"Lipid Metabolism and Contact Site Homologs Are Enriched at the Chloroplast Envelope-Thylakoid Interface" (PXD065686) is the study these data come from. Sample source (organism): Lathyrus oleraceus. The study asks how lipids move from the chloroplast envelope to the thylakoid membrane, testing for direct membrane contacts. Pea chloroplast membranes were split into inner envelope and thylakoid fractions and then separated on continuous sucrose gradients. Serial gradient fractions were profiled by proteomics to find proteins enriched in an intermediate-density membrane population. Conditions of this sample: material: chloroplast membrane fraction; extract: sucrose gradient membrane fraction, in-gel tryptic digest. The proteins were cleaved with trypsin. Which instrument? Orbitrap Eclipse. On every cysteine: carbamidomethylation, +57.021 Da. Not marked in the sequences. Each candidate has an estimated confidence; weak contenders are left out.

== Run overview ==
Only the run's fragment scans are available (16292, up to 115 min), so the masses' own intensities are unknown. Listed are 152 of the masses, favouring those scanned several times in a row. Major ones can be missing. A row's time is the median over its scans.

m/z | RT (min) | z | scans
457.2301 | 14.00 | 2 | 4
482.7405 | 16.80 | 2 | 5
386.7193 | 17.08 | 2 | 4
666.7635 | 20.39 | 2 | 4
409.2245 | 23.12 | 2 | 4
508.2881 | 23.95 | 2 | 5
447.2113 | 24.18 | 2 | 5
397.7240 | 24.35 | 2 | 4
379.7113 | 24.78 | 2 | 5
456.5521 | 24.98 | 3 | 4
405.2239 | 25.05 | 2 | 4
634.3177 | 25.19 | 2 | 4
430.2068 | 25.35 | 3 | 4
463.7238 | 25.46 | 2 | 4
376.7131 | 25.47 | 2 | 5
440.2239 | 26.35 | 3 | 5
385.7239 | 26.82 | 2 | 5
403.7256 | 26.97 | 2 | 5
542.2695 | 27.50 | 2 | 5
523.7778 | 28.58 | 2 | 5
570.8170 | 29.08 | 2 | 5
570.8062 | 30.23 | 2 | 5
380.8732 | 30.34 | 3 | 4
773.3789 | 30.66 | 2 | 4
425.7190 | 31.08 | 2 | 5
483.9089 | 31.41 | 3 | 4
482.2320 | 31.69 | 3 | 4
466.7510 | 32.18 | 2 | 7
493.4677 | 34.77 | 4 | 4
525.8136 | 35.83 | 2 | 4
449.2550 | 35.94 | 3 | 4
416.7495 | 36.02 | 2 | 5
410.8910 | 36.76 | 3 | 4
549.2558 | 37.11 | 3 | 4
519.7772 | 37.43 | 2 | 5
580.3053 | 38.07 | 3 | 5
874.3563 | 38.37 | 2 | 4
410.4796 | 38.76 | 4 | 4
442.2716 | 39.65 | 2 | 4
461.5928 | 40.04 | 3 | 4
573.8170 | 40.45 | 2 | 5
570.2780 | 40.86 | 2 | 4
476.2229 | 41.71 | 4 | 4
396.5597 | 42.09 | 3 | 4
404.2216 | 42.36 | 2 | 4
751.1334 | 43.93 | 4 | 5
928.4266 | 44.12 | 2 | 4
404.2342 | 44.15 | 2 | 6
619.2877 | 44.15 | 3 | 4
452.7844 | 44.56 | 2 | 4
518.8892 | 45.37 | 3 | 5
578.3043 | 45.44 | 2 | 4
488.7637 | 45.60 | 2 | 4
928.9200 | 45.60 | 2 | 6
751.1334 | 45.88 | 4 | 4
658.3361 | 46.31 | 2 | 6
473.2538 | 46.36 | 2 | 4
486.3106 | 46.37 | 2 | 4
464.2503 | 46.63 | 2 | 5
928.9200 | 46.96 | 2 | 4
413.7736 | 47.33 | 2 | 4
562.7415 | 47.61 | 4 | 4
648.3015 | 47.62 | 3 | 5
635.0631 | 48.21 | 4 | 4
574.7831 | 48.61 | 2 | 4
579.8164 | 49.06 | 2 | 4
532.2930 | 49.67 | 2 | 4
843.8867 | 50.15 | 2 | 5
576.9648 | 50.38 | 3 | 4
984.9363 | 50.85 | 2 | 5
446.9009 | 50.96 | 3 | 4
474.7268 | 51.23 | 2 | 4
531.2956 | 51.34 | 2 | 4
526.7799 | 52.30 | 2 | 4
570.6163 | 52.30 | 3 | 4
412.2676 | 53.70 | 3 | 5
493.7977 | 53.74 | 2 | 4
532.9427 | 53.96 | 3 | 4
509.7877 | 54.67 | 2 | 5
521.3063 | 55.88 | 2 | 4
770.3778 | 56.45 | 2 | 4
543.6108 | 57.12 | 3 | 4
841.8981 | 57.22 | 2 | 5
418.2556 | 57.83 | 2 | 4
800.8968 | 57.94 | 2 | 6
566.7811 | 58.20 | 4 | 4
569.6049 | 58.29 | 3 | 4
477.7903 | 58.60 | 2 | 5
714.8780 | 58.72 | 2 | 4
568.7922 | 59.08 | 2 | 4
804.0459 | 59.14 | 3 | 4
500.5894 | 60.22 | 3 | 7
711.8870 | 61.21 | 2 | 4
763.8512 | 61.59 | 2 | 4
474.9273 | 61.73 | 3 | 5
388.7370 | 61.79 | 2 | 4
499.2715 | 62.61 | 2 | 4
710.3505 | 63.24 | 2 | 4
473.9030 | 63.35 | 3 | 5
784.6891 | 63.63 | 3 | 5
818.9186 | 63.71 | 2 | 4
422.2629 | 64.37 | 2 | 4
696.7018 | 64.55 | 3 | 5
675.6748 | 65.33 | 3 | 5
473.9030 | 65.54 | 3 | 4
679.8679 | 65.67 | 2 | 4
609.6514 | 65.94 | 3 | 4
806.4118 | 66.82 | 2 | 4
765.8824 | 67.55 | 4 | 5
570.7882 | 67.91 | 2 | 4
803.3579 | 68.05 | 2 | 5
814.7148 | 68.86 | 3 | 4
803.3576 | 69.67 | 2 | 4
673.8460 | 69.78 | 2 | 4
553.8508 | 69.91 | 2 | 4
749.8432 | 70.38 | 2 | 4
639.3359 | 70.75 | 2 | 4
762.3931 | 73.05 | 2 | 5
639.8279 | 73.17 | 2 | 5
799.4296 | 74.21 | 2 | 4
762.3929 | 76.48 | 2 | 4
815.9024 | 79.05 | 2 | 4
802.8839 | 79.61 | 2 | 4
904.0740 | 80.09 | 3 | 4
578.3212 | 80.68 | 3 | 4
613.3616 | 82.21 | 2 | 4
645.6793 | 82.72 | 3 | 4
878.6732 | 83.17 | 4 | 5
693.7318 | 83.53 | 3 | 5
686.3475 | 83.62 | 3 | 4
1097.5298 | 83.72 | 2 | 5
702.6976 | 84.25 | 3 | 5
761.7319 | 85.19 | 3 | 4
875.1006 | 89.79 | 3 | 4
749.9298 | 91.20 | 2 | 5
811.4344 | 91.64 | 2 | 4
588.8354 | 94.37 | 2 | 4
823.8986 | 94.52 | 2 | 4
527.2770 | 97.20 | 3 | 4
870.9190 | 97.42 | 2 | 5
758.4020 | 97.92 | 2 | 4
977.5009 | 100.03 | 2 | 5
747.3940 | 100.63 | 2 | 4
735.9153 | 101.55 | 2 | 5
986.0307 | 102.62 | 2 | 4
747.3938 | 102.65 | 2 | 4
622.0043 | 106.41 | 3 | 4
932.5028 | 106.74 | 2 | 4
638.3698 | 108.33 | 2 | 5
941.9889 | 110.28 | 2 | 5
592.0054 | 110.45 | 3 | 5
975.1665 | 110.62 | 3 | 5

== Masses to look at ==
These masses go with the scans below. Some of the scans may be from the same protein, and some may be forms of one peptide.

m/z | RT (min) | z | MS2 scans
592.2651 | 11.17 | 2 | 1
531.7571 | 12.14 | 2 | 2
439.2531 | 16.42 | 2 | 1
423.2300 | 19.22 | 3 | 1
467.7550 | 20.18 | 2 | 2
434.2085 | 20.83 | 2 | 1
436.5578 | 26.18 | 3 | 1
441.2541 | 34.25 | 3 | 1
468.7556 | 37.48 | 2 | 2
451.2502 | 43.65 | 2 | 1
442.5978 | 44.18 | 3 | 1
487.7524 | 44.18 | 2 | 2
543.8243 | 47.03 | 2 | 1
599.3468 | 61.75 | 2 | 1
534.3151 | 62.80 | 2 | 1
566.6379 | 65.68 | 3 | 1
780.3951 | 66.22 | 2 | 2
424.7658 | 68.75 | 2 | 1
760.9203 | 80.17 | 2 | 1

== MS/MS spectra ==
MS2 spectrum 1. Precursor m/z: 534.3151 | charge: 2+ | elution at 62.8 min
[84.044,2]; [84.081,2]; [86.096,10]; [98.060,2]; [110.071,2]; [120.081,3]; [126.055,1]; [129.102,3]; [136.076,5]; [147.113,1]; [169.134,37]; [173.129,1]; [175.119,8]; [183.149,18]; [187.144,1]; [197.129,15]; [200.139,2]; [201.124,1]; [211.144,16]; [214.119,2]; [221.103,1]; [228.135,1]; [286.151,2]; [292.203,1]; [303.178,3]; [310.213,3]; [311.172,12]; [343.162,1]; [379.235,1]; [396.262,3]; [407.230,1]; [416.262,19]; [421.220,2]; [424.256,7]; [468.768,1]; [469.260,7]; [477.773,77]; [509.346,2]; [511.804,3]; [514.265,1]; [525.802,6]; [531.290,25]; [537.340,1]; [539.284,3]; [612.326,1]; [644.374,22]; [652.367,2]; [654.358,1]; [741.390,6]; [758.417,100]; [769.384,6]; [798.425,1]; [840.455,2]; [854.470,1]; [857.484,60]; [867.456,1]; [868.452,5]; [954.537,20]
Top hit: LPVNIDLQR (prob. 0.99)
Source protein: DUF7148 domain-containing protein (KIW84_062254, A0A9D4W4L0)
Assigned peaks: 84.044 immonium Q-NH3; 86.096 immonium L/I; 169.134 internal-PV-CO; 175.119 y1; 183.149 a2; 197.129 internal-PV; 200.139 internal-NI-CO; 211.144 b2; 214.119 internal-VN; 228.135 internal-NI; 286.151 y2-NH3; 292.203 b3-H2O; 303.178 y2; 310.213 b3; 311.172 internal-PVN; 343.162 internal-NID; 396.262 a4; 407.230 b4-NH3; 416.262 y3; 424.256 b4; 468.768 y8-H2O++; 469.260 y8-NH3++; 477.773 y8++; 509.346 a5; 514.265 y4-NH3; 525.802 p-NH3++; 531.290 y4; 537.340 b5; 539.284 internal-PVNID; 644.374 y5; 652.367 b6; 741.390 y6-NH3; 758.417 y6; 840.455 y7-NH3; 857.484 y7; 954.537 y8

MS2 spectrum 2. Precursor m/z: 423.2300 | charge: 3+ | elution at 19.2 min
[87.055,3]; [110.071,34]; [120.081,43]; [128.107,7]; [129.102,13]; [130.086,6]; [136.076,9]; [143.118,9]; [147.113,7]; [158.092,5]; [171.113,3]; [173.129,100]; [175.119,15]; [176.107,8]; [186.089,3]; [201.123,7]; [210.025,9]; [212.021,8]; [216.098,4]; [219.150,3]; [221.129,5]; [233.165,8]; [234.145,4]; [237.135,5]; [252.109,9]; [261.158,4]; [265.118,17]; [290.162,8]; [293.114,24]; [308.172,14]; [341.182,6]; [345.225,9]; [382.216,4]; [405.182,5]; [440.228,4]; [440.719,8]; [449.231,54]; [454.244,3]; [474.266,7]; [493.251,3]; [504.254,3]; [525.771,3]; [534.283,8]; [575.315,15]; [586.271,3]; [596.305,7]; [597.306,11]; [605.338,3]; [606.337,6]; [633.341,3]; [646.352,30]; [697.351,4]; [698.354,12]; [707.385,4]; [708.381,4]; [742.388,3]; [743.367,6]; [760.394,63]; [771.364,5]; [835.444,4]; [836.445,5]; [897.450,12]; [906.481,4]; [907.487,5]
Top hit: SIAVHNATEVAR (prob. 0.99)
Source protein: Variant 2 (KIW84_020221, A0A9D4Y6L2)
Assigned peaks: 87.055 immonium N; 110.071 immonium H; 143.118 internal-AV-CO; 158.092 y1-NH3; 171.113 internal-AV; 173.129 a2; 175.119 y1; 186.089 internal-NA; 201.123 b2; 237.135 internal-VH; 252.109 internal-HN; 308.172 internal-AVH; 345.225 y3; 440.228 y8-H2O++; 440.719 y8-NH3++; 449.231 y8++; 474.266 y4; 525.771 y10-NH3++; 534.283 y10++; 575.315 y5; 646.352 y6; 742.388 y7-H2O; 743.367 y7-NH3; 760.394 y7; 897.450 y8

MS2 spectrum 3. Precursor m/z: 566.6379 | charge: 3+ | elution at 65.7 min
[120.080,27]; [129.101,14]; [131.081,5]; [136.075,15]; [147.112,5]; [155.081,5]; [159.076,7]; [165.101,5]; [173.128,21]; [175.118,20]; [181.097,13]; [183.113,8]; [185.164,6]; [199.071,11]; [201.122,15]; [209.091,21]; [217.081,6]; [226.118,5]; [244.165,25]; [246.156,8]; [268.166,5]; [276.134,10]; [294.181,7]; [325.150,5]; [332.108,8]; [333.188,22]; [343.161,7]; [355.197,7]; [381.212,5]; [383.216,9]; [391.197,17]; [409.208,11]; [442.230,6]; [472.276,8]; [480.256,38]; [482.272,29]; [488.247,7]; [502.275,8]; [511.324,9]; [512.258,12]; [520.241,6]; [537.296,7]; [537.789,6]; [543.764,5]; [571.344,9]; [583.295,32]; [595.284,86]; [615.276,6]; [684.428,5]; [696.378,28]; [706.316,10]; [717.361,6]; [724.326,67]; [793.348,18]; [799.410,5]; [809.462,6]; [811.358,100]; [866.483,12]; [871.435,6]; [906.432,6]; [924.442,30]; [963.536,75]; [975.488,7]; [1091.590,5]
Top hit: TGTTVFQPGLLAEAHR (prob. 0.99)
Source protein: Magnesium-chelatase subunit ChlD, chloroplastic (CHLD, O22437)
Assigned peaks: 120.080 immonium F; 131.081 a2; 159.076 b2; 175.118 y1; 268.166 internal-PGL; 343.161 b4-H2O; 383.216 y3; 442.230 b5-H2O; 482.272 y9++; 512.258 y4; 537.296 y10-H2O++; 537.789 y10-NH3++; 583.295 y5; 696.378 y6; 717.361 b7-H2O; 809.462 y7; 866.483 y8; 871.435 b9-H2O; 963.536 y9; 1091.590 y10

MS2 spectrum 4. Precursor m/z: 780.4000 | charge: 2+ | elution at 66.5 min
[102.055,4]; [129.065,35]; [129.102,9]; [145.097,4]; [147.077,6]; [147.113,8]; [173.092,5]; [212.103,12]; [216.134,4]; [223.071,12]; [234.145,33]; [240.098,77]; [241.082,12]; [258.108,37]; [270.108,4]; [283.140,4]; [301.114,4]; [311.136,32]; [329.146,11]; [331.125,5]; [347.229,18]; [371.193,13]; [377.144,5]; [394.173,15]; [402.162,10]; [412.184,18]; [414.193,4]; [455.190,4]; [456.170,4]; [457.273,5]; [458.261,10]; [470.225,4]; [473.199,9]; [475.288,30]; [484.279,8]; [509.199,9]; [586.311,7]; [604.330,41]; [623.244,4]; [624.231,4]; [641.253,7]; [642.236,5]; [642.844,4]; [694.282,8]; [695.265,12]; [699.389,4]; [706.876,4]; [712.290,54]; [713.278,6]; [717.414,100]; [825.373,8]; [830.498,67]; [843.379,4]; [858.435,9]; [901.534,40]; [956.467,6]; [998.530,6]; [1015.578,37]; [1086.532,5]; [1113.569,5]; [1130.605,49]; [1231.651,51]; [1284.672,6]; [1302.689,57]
Top hit: EQATDNAILEQISK (prob. 0.99)
Source protein: peptidylprolyl isomerase (KIW84_020261, A0A9D5B8B1)
Assigned peaks: 102.055 a1; 129.102 y1-H2O; 145.097 internal-AT-CO; 147.113 y1; 173.092 internal-AT; 216.134 y2-H2O; 234.145 y2; 240.098 b2-H2O; 241.082 b2-NH3; 258.108 b2; 301.114 internal-DNA; 311.136 b3-H2O; 329.146 b3; 331.125 internal-TDN; 347.229 y3; 371.193 internal-LEQ; 402.162 internal-ATDN; 412.184 b4-H2O; 457.273 y4-H2O; 458.261 y4-NH3; 475.288 y4; 484.279 internal-ILEQ; 604.330 y5; 641.253 b6-H2O; 642.236 b6-NH3; 642.844 y12-H2O++; 706.876 y13-H2O++; 712.290 b7-H2O; 713.278 b7-NH3; 717.414 y6; 825.373 b8-H2O; 830.498 y7; 843.379 b8; 901.534 y8; 956.467 b9; 1015.578 y9; 1113.569 y10-NH3; 1130.605 y10; 1231.651 y11; 1284.672 y12-H2O; 1302.689 y12

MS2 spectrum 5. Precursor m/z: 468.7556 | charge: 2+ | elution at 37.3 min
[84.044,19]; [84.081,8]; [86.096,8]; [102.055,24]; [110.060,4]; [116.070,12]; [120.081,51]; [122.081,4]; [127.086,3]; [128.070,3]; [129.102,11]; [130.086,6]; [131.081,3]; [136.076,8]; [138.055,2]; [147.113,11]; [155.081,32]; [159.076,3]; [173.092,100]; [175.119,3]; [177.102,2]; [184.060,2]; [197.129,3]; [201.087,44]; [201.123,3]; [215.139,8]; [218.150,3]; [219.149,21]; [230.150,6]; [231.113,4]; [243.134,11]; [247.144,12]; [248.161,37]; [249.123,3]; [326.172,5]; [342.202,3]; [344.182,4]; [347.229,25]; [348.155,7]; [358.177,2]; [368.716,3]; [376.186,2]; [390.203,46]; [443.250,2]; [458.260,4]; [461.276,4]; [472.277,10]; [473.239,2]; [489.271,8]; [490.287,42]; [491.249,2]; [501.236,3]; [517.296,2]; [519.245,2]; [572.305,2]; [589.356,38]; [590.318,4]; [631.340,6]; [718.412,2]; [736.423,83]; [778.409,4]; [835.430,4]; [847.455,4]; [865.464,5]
Top hit: AEFIELSK (prob. 0.75); something unlisted (prob. 0.25)
Source protein: 3-ketoacyl-CoA synthase (KIW84_015439, A0A9D5BR55), if the peptide is right
Assigned peaks: 84.044 immonium E-H2O; 84.081 immonium K-NH3; 86.096 immonium L/I; 102.055 immonium E; 120.081 immonium F; 129.102 y1-H2O; 130.086 y1-NH3; 147.113 y1; 173.092 a2; 201.087 b2; 201.123 internal-LS; 215.139 internal-IE-CO; 243.134 internal-IE; 347.229 y3; 348.155 b3; 368.716 y6++; 390.203 internal-EFI; 443.250 internal-IELS; 458.260 y4-H2O; 519.245 internal-EFIE; 589.356 y5; 718.412 y6-H2O; 736.423 y6; 847.455 y7-H2O; 865.464 y7

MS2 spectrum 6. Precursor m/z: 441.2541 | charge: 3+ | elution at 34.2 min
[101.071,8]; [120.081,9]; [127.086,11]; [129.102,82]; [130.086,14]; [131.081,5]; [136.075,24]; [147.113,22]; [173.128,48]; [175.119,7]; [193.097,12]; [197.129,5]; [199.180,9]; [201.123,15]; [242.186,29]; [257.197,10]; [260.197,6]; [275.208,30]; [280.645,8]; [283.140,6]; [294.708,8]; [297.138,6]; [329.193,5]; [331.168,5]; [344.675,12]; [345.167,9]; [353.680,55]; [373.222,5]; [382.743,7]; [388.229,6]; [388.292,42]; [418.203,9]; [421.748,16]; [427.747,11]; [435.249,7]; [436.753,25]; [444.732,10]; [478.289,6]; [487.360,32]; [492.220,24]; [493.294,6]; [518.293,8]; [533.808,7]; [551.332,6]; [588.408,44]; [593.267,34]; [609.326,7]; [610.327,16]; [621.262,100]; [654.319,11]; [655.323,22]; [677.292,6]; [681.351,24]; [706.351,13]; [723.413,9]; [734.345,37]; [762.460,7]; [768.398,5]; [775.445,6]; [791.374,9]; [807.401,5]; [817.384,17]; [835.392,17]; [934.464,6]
Top hit: GYRDELTVLKK (prob. 0.99)
Source protein: Uncharacterized protein (KIW84_014266, A0A9D5BMM8)
Assigned peaks: 129.102 y1-H2O; 130.086 y1-NH3; 136.075 immonium Y; 147.113 y1; 173.128 internal-TV-CO; 193.097 a2; 201.123 internal-TV; 242.186 internal-LK; 257.197 y2-H2O; 275.208 y2; 294.708 y5++; 388.292 y3; 418.203 b7++; 435.249 p-H2O+++; 487.360 y4; 492.220 b4; 551.332 y9++; 588.408 y5; 593.267 a5; 621.262 b5; 706.351 a6; 734.345 b6; 807.401 a7; 817.384 b7-H2O; 835.392 b7; 934.464 b8

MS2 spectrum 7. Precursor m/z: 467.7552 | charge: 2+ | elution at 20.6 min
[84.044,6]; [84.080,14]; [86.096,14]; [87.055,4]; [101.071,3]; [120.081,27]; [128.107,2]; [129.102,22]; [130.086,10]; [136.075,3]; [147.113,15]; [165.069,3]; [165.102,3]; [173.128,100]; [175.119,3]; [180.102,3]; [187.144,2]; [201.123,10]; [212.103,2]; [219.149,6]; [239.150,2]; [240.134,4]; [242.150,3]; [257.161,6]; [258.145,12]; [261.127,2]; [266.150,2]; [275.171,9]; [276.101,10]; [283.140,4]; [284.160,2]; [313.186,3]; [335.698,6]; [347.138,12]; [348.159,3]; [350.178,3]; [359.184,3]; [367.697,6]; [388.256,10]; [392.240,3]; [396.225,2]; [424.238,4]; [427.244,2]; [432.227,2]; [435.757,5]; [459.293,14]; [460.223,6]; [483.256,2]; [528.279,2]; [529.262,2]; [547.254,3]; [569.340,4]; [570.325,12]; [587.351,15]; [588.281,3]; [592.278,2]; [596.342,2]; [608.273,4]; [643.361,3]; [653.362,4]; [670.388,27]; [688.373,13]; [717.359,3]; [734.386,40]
Top hit: SLM[+15.9949]QALQK (prob. 0.99)
Source protein: DUF7148 domain-containing protein (KIW84_062254, A0A9D4W4L0)
Assigned peaks: 84.044 immonium Q-NH3; 84.080 immonium K-NH3; 86.096 immonium L/I; 101.071 immonium Q; 129.102 y1-H2O; 130.086 y1-NH3; 147.113 y1; 173.128 a2; 201.123 b2; 242.150 internal-LQ; 257.161 y2-H2O; 258.145 y2-NH3; 261.127 internal-LM[+15.9949]; 275.171 y2; 276.101 internal-M[+15.9949]Q; 284.160 b3-CH4SO; 313.186 internal-QAL; 335.698 y6-CH4SO++; 347.138 internal-M[+15.9949]QA; 348.159 b3; 359.184 y6-NH3++; 367.697 y6++; 388.256 y3; 392.240 y7-CH4SO++; 424.238 y7++; 435.757 p-CH4SO++; 459.293 y4; 460.223 internal-LM[+15.9949]QA; 483.256 b5-CH4SO; 547.254 b5; 570.325 y5-NH3; 587.351 y5; 596.342 b6-CH4SO; 670.388 y6-CH4SO; 717.359 y6-NH3; 734.386 y6

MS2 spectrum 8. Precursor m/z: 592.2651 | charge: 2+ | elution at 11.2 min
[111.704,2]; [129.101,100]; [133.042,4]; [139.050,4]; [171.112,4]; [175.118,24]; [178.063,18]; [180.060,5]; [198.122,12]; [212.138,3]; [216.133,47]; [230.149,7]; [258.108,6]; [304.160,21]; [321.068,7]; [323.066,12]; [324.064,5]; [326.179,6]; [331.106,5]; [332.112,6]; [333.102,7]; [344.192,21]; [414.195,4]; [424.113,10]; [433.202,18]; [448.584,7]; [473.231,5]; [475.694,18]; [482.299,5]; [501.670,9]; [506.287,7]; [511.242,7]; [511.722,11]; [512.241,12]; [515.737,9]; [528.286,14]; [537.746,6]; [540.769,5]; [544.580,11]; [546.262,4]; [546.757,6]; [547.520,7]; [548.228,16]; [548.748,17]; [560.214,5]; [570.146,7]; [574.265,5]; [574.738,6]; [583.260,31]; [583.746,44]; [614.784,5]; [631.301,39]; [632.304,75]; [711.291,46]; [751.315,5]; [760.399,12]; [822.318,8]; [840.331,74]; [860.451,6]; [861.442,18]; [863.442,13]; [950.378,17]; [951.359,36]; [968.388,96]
Top hit: SKQEYDEER (prob. 0.99)
Source protein: peptidylprolyl isomerase (KIW84_020261, A0A9D5B8B1)
Assigned peaks: 175.118 y1; 198.122 b2-H2O; 216.133 b2; 258.108 internal-QE; 304.160 y2; 326.179 b3-H2O; 344.192 b3; 433.202 y3; 473.231 b4; 475.694 y7-H2O++; 548.228 y4; 548.748 y8++; 583.260 p-H2O++; 583.746 p-NH3++; 711.291 y5; 751.315 b6; 822.318 y6-H2O; 840.331 y6; 950.378 y7-H2O; 951.359 y7-NH3; 968.388 y7

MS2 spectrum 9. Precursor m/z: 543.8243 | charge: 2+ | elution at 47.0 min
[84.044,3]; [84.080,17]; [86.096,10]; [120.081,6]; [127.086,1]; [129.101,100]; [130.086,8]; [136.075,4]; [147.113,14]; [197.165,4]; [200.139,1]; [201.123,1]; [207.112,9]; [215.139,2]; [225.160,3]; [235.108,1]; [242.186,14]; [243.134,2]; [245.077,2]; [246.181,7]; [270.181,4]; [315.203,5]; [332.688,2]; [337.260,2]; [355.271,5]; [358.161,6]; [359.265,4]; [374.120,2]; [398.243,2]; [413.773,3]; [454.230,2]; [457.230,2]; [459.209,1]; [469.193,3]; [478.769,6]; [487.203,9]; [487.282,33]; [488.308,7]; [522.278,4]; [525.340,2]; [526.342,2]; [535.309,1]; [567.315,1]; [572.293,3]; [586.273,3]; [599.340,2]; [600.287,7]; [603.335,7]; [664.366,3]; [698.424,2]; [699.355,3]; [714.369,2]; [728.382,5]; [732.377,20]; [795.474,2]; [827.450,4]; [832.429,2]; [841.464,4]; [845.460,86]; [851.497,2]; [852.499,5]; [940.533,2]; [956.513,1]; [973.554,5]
Top hit: LKLEDELVK (prob. 0.99)
Source protein: Divinyl chlorophyllide a 8-vinyl-reductase, chloroplastic (KIW84_015046, A0A9D5H074)
Assigned peaks: 84.044 immonium E-H2O; 84.080 immonium K-NH3; 86.096 immonium L/I; 129.101 y1-H2O; 130.086 y1-NH3; 147.113 y1; 215.139 internal-LE-CO; 225.160 b2-NH3; 242.186 b2; 243.134 internal-LE; 245.077 internal-ED; 246.181 y2; 337.260 b3-H2O; 355.271 b3; 358.161 internal-LED; 359.265 y3; 374.120 internal-EDE; 457.230 internal-DELV; 478.769 y8-NH3++; 487.203 internal-LEDE; 487.282 y8++; 488.308 y4; 535.309 p-NH3++; 599.340 b5; 603.335 y5; 714.369 y6-H2O; 728.382 b6; 732.377 y6; 827.450 y7-H2O; 841.464 b7; 845.460 y7; 940.533 b8; 973.554 y8

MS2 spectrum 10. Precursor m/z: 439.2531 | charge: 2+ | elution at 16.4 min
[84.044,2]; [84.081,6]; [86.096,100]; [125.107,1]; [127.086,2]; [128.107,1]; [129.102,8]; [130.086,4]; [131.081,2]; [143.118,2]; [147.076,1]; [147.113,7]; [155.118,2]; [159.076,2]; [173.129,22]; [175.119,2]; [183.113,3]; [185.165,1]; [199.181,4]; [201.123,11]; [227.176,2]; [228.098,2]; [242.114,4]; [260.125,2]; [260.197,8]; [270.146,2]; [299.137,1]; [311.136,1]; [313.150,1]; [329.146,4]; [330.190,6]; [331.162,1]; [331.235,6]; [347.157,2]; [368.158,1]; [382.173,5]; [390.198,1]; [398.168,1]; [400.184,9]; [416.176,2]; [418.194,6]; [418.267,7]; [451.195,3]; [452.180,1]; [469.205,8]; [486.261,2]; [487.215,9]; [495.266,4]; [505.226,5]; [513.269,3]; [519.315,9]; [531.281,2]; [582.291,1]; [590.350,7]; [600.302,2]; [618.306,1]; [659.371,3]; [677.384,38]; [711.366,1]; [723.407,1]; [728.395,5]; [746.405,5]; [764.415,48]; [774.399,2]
Top hit: ISSATSAIK (prob. 0.99)
Source protein: ArsA/GET3 Anion-transporting ATPase-like domain-containing protein (KIW84_064933, A0A9D4WDL9)
Assigned peaks: 84.081 immonium K-NH3; 86.096 immonium L/I; 129.102 y1-H2O; 130.086 y1-NH3; 131.081 internal-SA-CO; 147.113 y1; 159.076 internal-SA; 173.129 a2; 183.113 b2-H2O; 201.123 b2; 242.114 internal-SAT-H2O; 260.125 internal-SAT; 260.197 y2; 270.146 b3-H2O; 330.190 y7-H2O++; 331.162 internal-ATSA; 331.235 y3; 347.157 internal-SSAT; 418.267 y4; 519.315 y5; 590.350 y6; 600.302 b7-H2O; 618.306 b7; 659.371 y7-H2O; 677.384 y7; 746.405 y8-H2O; 764.415 y8

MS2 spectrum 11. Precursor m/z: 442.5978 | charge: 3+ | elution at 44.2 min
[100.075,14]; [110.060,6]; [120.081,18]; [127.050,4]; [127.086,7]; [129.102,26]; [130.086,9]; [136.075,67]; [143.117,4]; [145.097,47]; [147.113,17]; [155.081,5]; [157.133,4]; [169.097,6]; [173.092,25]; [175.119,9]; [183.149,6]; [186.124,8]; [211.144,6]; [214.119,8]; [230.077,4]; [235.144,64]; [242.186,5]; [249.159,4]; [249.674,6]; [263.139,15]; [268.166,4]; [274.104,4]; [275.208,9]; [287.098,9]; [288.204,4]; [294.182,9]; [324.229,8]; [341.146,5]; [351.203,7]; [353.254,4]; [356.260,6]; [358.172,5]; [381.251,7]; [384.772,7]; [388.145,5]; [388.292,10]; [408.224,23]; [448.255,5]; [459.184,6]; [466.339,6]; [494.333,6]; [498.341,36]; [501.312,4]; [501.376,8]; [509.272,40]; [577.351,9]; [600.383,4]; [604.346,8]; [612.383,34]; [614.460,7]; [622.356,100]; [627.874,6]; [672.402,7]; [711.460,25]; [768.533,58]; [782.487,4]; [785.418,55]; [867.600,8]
Top hit: ATGDNVGPLLLKK (prob. 0.99)
Source protein: Iron-binding zinc finger CDGSH type domain-containing protein (KIW84_013139, A0A9D5BJR6)
Assigned peaks: 129.102 y1-H2O; 130.086 y1-NH3; 145.097 a2; 147.113 y1; 155.081 b2-H2O; 173.092 b2; 268.166 internal-GPL; 274.104 internal-TGD; 275.208 y2; 287.098 internal-GDN; 324.229 internal-PLL; 356.260 y6++; 381.251 internal-GPLL; 384.772 y7++; 388.145 internal-TGDN; 388.292 y3; 459.184 b5; 501.376 y4; 577.351 y11++; 614.460 y5; 627.874 y12++; 768.533 y7; 867.600 y8
Probably mixed in: VYLTGGFK, 2+, precursor 442.75. Ions: 263.139 b2; 294.182 y2; 351.203 y3; 408.224 y4; 509.272 y5; 622.356 y6; 785.418 y7

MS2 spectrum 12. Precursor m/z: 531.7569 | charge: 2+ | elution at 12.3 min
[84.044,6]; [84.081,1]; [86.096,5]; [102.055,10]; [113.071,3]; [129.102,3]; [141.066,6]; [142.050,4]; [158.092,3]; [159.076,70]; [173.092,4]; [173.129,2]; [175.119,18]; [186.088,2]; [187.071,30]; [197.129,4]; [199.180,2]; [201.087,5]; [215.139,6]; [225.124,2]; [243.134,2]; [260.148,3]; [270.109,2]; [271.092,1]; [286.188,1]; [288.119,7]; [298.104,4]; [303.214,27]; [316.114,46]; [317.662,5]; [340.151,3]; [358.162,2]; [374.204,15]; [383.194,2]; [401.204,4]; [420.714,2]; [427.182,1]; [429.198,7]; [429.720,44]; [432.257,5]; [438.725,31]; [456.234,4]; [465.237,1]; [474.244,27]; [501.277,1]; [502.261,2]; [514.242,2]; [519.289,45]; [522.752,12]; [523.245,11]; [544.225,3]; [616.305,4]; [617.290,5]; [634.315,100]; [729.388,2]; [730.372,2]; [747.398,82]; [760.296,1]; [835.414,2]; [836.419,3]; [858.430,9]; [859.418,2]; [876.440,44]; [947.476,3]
Top hit: N[+0.9840]AELDSEKR (prob. 0.99)
Source protein: Chlorophyll a-b binding protein, chloroplastic (KIW84_076717, A0A9D5A3V3)
Assigned peaks: 84.044 immonium E-H2O; 84.081 immonium K-NH3; 86.096 immonium L/I; 102.055 immonium E; 158.092 y1-NH3; 159.076 a2; 173.092 internal-AE-CO; 175.119 y1; 187.071 b2; 201.087 internal-AE; 215.139 internal-EL-CO; 225.124 internal-EL-H2O; 243.134 internal-EL; 260.148 y4++; 286.188 y2-NH3; 288.119 a3; 298.104 b3-H2O; 303.214 y2; 316.114 b3; 317.662 y5++; 340.151 internal-ELD-H2O; 358.162 internal-ELD; 374.204 y6++; 401.204 a4; 429.198 b4; 429.720 y7-H2O++; 432.257 y3; 438.725 y7++; 465.237 y8-H2O++; 474.244 y8++; 501.277 y4-H2O; 502.261 y4-NH3; 519.289 y4; 522.752 p-H2O++; 523.245 p-NH3++; 544.225 b5; 616.305 y5-H2O; 617.290 y5-NH3; 634.315 y5; 729.388 y6-H2O; 730.372 y6-NH3; 747.398 y6; 760.296 b7; 858.430 y7-H2O; 859.418 y7-NH3; 876.440 y7; 947.476 y8

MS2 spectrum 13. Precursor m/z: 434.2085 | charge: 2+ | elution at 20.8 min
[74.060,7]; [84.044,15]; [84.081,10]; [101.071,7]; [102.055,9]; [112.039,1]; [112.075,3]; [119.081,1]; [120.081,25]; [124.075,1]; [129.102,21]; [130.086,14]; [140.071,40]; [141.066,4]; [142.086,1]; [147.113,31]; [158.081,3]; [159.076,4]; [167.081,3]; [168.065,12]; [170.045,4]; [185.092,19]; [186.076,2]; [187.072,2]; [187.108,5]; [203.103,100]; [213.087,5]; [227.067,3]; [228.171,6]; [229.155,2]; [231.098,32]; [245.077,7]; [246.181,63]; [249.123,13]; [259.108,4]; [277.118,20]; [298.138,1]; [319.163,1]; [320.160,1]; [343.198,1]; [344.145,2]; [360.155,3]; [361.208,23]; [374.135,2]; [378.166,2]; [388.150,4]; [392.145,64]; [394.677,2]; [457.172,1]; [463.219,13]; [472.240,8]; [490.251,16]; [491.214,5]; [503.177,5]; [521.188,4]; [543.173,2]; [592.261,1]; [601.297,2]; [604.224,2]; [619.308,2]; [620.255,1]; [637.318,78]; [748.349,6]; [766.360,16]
Top hit: TEFEDVK (prob. 0.99)
Source protein: Chlorophyll a-b binding protein, chloroplastic (KIW84_076717, A0A9D5A3V3)
Assigned peaks: 74.060 a1; 84.044 immonium E-H2O; 84.081 immonium K-NH3; 102.055 immonium E; 120.081 immonium F; 129.102 y1-H2O; 130.086 y1-NH3; 147.113 y1; 203.103 a2; 213.087 b2-H2O; 227.067 internal-ED-H2O; 228.171 y2-H2O; 229.155 y2-NH3; 231.098 b2; 245.077 internal-ED; 246.181 y2; 249.123 internal-EF-CO; 259.108 internal-EF-H2O; 277.118 internal-EF; 319.163 y5++; 343.198 y3-H2O; 344.145 internal-EDV; 360.155 b3-H2O; 361.208 y3; 374.135 internal-FED-H2O; 378.166 b3; 392.145 internal-FED; 472.240 y4-H2O; 490.251 y4; 491.214 internal-FEDV; 521.188 internal-EFED; 604.224 b5-H2O; 619.308 y5-H2O; 637.318 y5; 748.349 y6-H2O; 766.360 y6

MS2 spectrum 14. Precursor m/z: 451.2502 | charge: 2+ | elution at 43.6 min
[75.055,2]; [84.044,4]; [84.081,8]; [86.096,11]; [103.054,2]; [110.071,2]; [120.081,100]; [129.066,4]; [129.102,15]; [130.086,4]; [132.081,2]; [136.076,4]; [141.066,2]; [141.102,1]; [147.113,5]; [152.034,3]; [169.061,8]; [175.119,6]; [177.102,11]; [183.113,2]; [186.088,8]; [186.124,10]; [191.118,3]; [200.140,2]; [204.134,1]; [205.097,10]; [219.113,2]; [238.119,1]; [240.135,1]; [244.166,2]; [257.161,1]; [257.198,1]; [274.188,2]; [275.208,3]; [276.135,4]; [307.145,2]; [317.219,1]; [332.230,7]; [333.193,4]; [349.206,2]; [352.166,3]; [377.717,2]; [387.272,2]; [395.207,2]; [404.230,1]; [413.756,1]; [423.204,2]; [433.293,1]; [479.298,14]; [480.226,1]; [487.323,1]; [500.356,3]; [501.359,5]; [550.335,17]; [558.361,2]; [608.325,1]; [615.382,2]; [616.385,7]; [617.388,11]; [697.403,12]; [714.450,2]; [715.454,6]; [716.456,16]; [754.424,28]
Top hit: FGFAFGKK (prob. 0.99)
Source protein: Chlorophyll a-b binding protein, chloroplastic (KIW84_076717, A0A9D5A3V3)
Assigned peaks: 84.081 immonium K-NH3; 120.081 immonium F; 129.102 y1-H2O; 130.086 y1-NH3; 147.113 y1; 177.102 a2; 186.124 internal-GK; 191.118 internal-FA-CO; 205.097 b2; 219.113 internal-FA; 257.198 y2-H2O; 275.208 y2; 276.135 internal-GFA; 332.230 y3; 333.193 internal-FGK; 349.206 y6++; 352.166 b3; 377.717 y7++; 395.207 a4; 404.230 internal-AFGK; 423.204 b4; 479.298 y4; 550.335 y5; 697.403 y6; 754.424 y7
Probably mixed in: GQVDLIVR, 2+, precursor 450.27. Ions: 175.119 y1; 186.088 b2; 274.188 y2; 387.272 y3; 500.356 y4; 615.382 y5; 714.450 y6

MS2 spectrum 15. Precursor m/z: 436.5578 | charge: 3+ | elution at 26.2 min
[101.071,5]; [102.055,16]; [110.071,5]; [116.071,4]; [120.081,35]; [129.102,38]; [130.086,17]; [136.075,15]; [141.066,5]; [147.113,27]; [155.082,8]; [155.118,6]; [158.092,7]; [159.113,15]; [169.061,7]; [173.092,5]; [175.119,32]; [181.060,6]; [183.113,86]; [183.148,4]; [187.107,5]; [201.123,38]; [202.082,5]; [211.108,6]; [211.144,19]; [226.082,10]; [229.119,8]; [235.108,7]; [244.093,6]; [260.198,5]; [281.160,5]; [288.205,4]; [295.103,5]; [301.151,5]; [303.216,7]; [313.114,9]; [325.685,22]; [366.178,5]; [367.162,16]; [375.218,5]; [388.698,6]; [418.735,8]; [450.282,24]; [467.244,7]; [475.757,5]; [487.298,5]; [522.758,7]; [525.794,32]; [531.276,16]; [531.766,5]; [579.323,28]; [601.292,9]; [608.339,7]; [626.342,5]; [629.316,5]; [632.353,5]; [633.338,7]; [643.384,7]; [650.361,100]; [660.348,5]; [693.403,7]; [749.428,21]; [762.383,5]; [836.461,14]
Top hit: EVENSVAEFKR (prob. 0.99)
Source protein: peptidylprolyl isomerase (KIW84_020261, A0A9D5B8B1)
Assigned peaks: 102.055 a1; 120.081 immonium F; 158.092 y1-NH3; 159.113 internal-SV-CO; 175.119 y1; 187.107 internal-SV; 201.123 a2; 202.082 internal-NS; 211.108 b2-H2O; 226.082 internal-EN-H2O; 229.119 b2; 244.093 internal-EN; 281.160 y4-H2O++; 301.151 internal-NSV; 303.216 y2; 325.685 y5++; 375.218 y6++; 418.735 y7++; 450.282 y3; 467.244 y8-NH3++; 475.757 y8++; 531.276 y9-H2O++; 531.766 y9-NH3++; 579.323 y4; 632.353 y5-H2O; 633.338 y5-NH3; 650.361 y5; 749.428 y6; 836.461 y7

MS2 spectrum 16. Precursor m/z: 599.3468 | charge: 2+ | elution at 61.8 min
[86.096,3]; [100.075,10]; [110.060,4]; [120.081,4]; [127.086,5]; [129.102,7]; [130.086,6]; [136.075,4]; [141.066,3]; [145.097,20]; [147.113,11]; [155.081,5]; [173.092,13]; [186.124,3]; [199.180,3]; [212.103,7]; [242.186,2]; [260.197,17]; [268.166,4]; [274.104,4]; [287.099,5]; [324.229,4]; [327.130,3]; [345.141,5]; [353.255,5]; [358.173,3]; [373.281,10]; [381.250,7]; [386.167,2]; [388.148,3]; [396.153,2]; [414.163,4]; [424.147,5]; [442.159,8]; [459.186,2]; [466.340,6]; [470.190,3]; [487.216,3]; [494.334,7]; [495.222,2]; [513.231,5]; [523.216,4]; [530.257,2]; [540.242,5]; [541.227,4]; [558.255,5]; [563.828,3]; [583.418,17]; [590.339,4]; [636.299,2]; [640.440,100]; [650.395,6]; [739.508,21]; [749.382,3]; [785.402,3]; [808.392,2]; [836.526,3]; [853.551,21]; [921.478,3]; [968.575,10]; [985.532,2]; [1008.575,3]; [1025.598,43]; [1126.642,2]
Against scan 11, the neutral mass is about 128.09 Da lighter. Shared peaks include scan 11's b2, b5 and y1. Moved by the same mass, divided by the ion's charge: that scan's y3 to 260.197 (y2 here), y4 to 373.281 (y3 here), y7 to 640.440 (y6 here), y8 to 739.508 (y7 here), y12++ to 563.828 (y11++ here).
Top hit: ATGDNVGPLLLK (prob. 0.99)
Source protein: Iron-binding zinc finger CDGSH type domain-containing protein (KIW84_013139, A0A9D5BJR6)
Assigned peaks: 86.096 immonium L/I; 129.102 y1-H2O; 130.086 y1-NH3; 145.097 a2; 147.113 y1; 155.081 b2-H2O; 173.092 b2; 212.103 b3-H2O; 242.186 y2-H2O; 260.197 y2; 268.166 internal-GPL; 274.104 internal-TGD; 287.099 internal-GDN; 324.229 internal-PLL; 327.130 b4-H2O; 345.141 b4; 373.281 y3; 381.250 internal-GPLL; 386.167 internal-GDNV; 388.148 internal-TGDN; 442.159 b5-NH3; 459.186 b5; 530.257 a6; 540.242 b6-H2O; 541.227 b6-NH3; 558.255 b6; 563.828 y11++; 583.418 y5; 590.339 p-H2O++; 640.440 y6; 739.508 y7; 808.392 b9-NH3; 836.526 y8-NH3; 853.551 y8; 968.575 y9; 1008.575 y10-NH3; 1025.598 y10; 1126.642 y11

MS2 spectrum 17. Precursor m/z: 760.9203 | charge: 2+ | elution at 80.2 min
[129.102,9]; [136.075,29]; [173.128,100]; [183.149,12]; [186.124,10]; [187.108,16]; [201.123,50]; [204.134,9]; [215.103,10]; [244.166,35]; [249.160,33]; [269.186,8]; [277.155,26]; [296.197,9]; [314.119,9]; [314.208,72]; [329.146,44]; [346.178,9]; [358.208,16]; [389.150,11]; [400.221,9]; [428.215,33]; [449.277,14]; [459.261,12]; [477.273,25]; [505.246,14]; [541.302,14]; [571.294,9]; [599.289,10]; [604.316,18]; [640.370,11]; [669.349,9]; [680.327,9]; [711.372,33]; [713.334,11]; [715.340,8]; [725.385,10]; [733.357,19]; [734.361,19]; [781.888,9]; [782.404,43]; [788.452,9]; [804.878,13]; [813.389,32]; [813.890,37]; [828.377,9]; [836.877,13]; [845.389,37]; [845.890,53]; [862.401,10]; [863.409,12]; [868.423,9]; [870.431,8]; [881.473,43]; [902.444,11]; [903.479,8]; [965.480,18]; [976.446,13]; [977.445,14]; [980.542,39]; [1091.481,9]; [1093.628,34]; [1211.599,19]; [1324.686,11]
Top hit: DVNVLVVGSTGYIGK (prob. 0.99)
Source protein: Divinyl chlorophyllide a 8-vinyl-reductase, chloroplastic (KIW84_015046, A0A9D5H074)
Assigned peaks: 129.102 y1-H2O; 136.075 immonium Y; 186.124 y2-H2O; 187.108 a2; 204.134 y2; 215.103 b2; 329.146 b3; 400.221 a4; 428.215 b4; 541.302 b5; 640.370 b6; 725.385 y7; 782.404 y8; 881.473 y9; 980.542 y10; 1093.628 y11
Probably mixed in: SILYIPSM[+15.9949]GPLNNEEVM[+15.9949]NPK, 3+, precursor 760.04. Ions: 201.123 b2; 244.166 y2; 314.208 b3; 358.208 y3; 477.273 b4; 505.246 y4; 604.316 y5; 733.357 y6; 862.401 y7; 976.446 y8

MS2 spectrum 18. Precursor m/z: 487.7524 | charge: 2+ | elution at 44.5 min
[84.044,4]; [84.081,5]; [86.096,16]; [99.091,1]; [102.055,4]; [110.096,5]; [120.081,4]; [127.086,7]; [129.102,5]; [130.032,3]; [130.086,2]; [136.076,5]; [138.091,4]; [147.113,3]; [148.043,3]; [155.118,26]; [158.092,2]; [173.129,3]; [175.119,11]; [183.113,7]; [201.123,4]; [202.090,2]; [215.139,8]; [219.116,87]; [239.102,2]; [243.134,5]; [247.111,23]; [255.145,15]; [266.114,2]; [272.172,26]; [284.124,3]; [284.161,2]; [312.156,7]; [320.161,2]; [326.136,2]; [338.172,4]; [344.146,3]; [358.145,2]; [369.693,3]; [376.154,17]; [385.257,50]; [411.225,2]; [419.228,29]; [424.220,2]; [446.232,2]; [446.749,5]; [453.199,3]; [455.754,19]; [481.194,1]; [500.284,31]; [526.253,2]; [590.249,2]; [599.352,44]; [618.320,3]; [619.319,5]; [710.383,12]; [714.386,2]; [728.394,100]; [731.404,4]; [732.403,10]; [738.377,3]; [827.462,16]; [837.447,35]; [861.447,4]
Top hit: M[+15.9949]VEVDIPR (prob. 0.99)
Source protein: peptidylprolyl isomerase (KIW84_020261, A0A9D5B8B1)
Assigned peaks: 84.044 immonium E-H2O; 86.096 immonium L/I; 102.055 immonium E; 158.092 y1-NH3; 175.119 y1; 183.113 b2-CH4SO; 219.116 a2; 247.111 b2; 255.145 y2-NH3; 272.172 y2; 312.156 b3-CH4SO; 326.136 internal-EVD-H2O; 344.146 internal-EVD; 358.145 b3-H2O; 376.154 b3; 385.257 y3; 411.225 b4-CH4SO; 455.754 p-CH4SO++; 500.284 y4; 526.253 b5-CH4SO; 590.249 b5; 599.352 y5; 710.383 y6-H2O; 728.394 y6; 827.462 y7

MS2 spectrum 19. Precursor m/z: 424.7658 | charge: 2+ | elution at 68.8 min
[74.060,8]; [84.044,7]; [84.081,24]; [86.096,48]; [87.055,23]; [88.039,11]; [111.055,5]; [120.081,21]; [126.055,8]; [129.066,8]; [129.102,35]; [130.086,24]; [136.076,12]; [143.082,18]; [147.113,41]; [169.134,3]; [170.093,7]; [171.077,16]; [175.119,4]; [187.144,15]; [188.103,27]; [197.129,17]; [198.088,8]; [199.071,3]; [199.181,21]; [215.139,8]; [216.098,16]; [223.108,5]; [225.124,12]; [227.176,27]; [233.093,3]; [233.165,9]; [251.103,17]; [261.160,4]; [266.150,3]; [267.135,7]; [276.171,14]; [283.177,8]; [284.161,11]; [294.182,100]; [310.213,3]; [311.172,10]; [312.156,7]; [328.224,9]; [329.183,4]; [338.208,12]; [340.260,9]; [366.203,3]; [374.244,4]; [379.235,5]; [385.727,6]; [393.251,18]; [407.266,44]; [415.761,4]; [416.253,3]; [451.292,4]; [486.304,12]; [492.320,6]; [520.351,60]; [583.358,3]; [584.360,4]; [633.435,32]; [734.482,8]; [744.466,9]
Top hit: NTLLIFK (prob. 0.99)
Source protein: Inner membrane protein PPF-1, chloroplastic (PPF-1, Q9FY06)
Assigned peaks: 74.060 immonium T; 84.081 immonium K-NH3; 86.096 immonium L/I; 87.055 a1; 120.081 immonium F; 129.102 y1-H2O; 130.086 y1-NH3; 147.113 y1; 187.144 internal-TL-CO; 188.103 a2; 197.129 internal-TL-H2O; 198.088 b2-H2O; 199.071 b2-NH3; 199.181 internal-LL-CO; 215.139 internal-TL; 216.098 b2; 227.176 internal-LL; 233.165 internal-IF-CO; 261.160 internal-IF; 276.171 y2-H2O; 294.182 y2; 310.213 internal-TLL-H2O; 311.172 b3-H2O; 312.156 b3-NH3; 328.224 internal-TLL; 329.183 b3; 340.260 internal-LLI; 374.244 internal-LIF; 407.266 y3; 415.761 p-H2O++; 416.253 p-NH3++; 520.351 y4; 633.435 y5; 734.482 y6

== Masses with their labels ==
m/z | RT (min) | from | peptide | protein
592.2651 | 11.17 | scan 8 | SKQEYDEER | peptidylprolyl isomerase (A0A9D5B8B1)
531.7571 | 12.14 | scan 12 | N[+0.9840]AELDSEKR | Chlorophyll a-b binding protein, chloroplastic (A0A9D5A3V3)
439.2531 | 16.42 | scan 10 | ISSATSAIK | ArsA/GET3 Anion-transporting ATPase-like domain-containing protein (A0A9D4WDL9)
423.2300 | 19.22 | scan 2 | SIAVHNATEVAR | Variant 2 (A0A9D4Y6L2)
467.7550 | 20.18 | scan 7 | SLM[+15.9949]QALQK | DUF7148 domain-containing protein (A0A9D4W4L0)
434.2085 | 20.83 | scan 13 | TEFEDVK | Chlorophyll a-b binding protein, chloroplastic (A0A9D5A3V3)
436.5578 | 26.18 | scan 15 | EVENSVAEFKR | peptidylprolyl isomerase (A0A9D5B8B1)
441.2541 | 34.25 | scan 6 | GYRDELTVLKK | Uncharacterized protein (A0A9D5BMM8)
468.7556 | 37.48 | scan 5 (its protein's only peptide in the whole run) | AEFIELSK (uncertain) | 3-ketoacyl-CoA synthase (A0A9D5BR55), if the peptide is right (rests on one peptide)
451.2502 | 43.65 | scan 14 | FGFAFGKK | Chlorophyll a-b binding protein, chloroplastic (A0A9D5A3V3)
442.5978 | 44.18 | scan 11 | ATGDNVGPLLLKK | Iron-binding zinc finger CDGSH type domain-containing protein (A0A9D5BJR6)
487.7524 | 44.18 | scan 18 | M[+15.9949]VEVDIPR | peptidylprolyl isomerase (A0A9D5B8B1)
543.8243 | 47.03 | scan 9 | LKLEDELVK | Divinyl chlorophyllide a 8-vinyl-reductase, chloroplastic (A0A9D5H074)
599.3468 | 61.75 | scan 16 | ATGDNVGPLLLK | Iron-binding zinc finger CDGSH type domain-containing protein (A0A9D5BJR6)
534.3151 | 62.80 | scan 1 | LPVNIDLQR | DUF7148 domain-containing protein (A0A9D4W4L0)
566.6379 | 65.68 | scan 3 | TGTTVFQPGLLAEAHR | CHLD
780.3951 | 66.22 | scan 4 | EQATDNAILEQISK | peptidylprolyl isomerase (A0A9D5B8B1)
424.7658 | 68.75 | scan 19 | NTLLIFK | PPF-1
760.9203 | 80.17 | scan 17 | DVNVLVVGSTGYIGK | Divinyl chlorophyllide a 8-vinyl-reductase, chloroplastic (A0A9D5H074)

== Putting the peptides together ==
- Scans 1 and 7: 2 peptides of DUF7148 domain-containing protein (KIW84_062254, A0A9D4W4L0). These scans cover residues 80-88 and 176-183 of its 190 residues.
- Scans 4, 8, 15 and 18: 4 peptides of peptidylprolyl isomerase (KIW84_020261, A0A9D5B8B1). These scans cover residues 390-411 and 489-508 of its 537 residues.
- Scans 9 and 17: 2 peptides of Divinyl chlorophyllide a 8-vinyl-reductase, chloroplastic (KIW84_015046, A0A9D5H074). These scans cover residues 132-146 and 269-277 of its 477 residues.
- Scans 11 and 16: 2 peptides of Iron-binding zinc finger CDGSH type domain-containing protein (KIW84_013139, A0A9D5BJR6). These scans cover residues 105-117 of its 117 residues.
- Scans 12, 13 and 14: 3 peptides of Chlorophyll a-b binding protein, chloroplastic (KIW84_076717, A0A9D5A3V3). These scans cover residues 33-40, 115-121 and 208-216 of its 291 residues.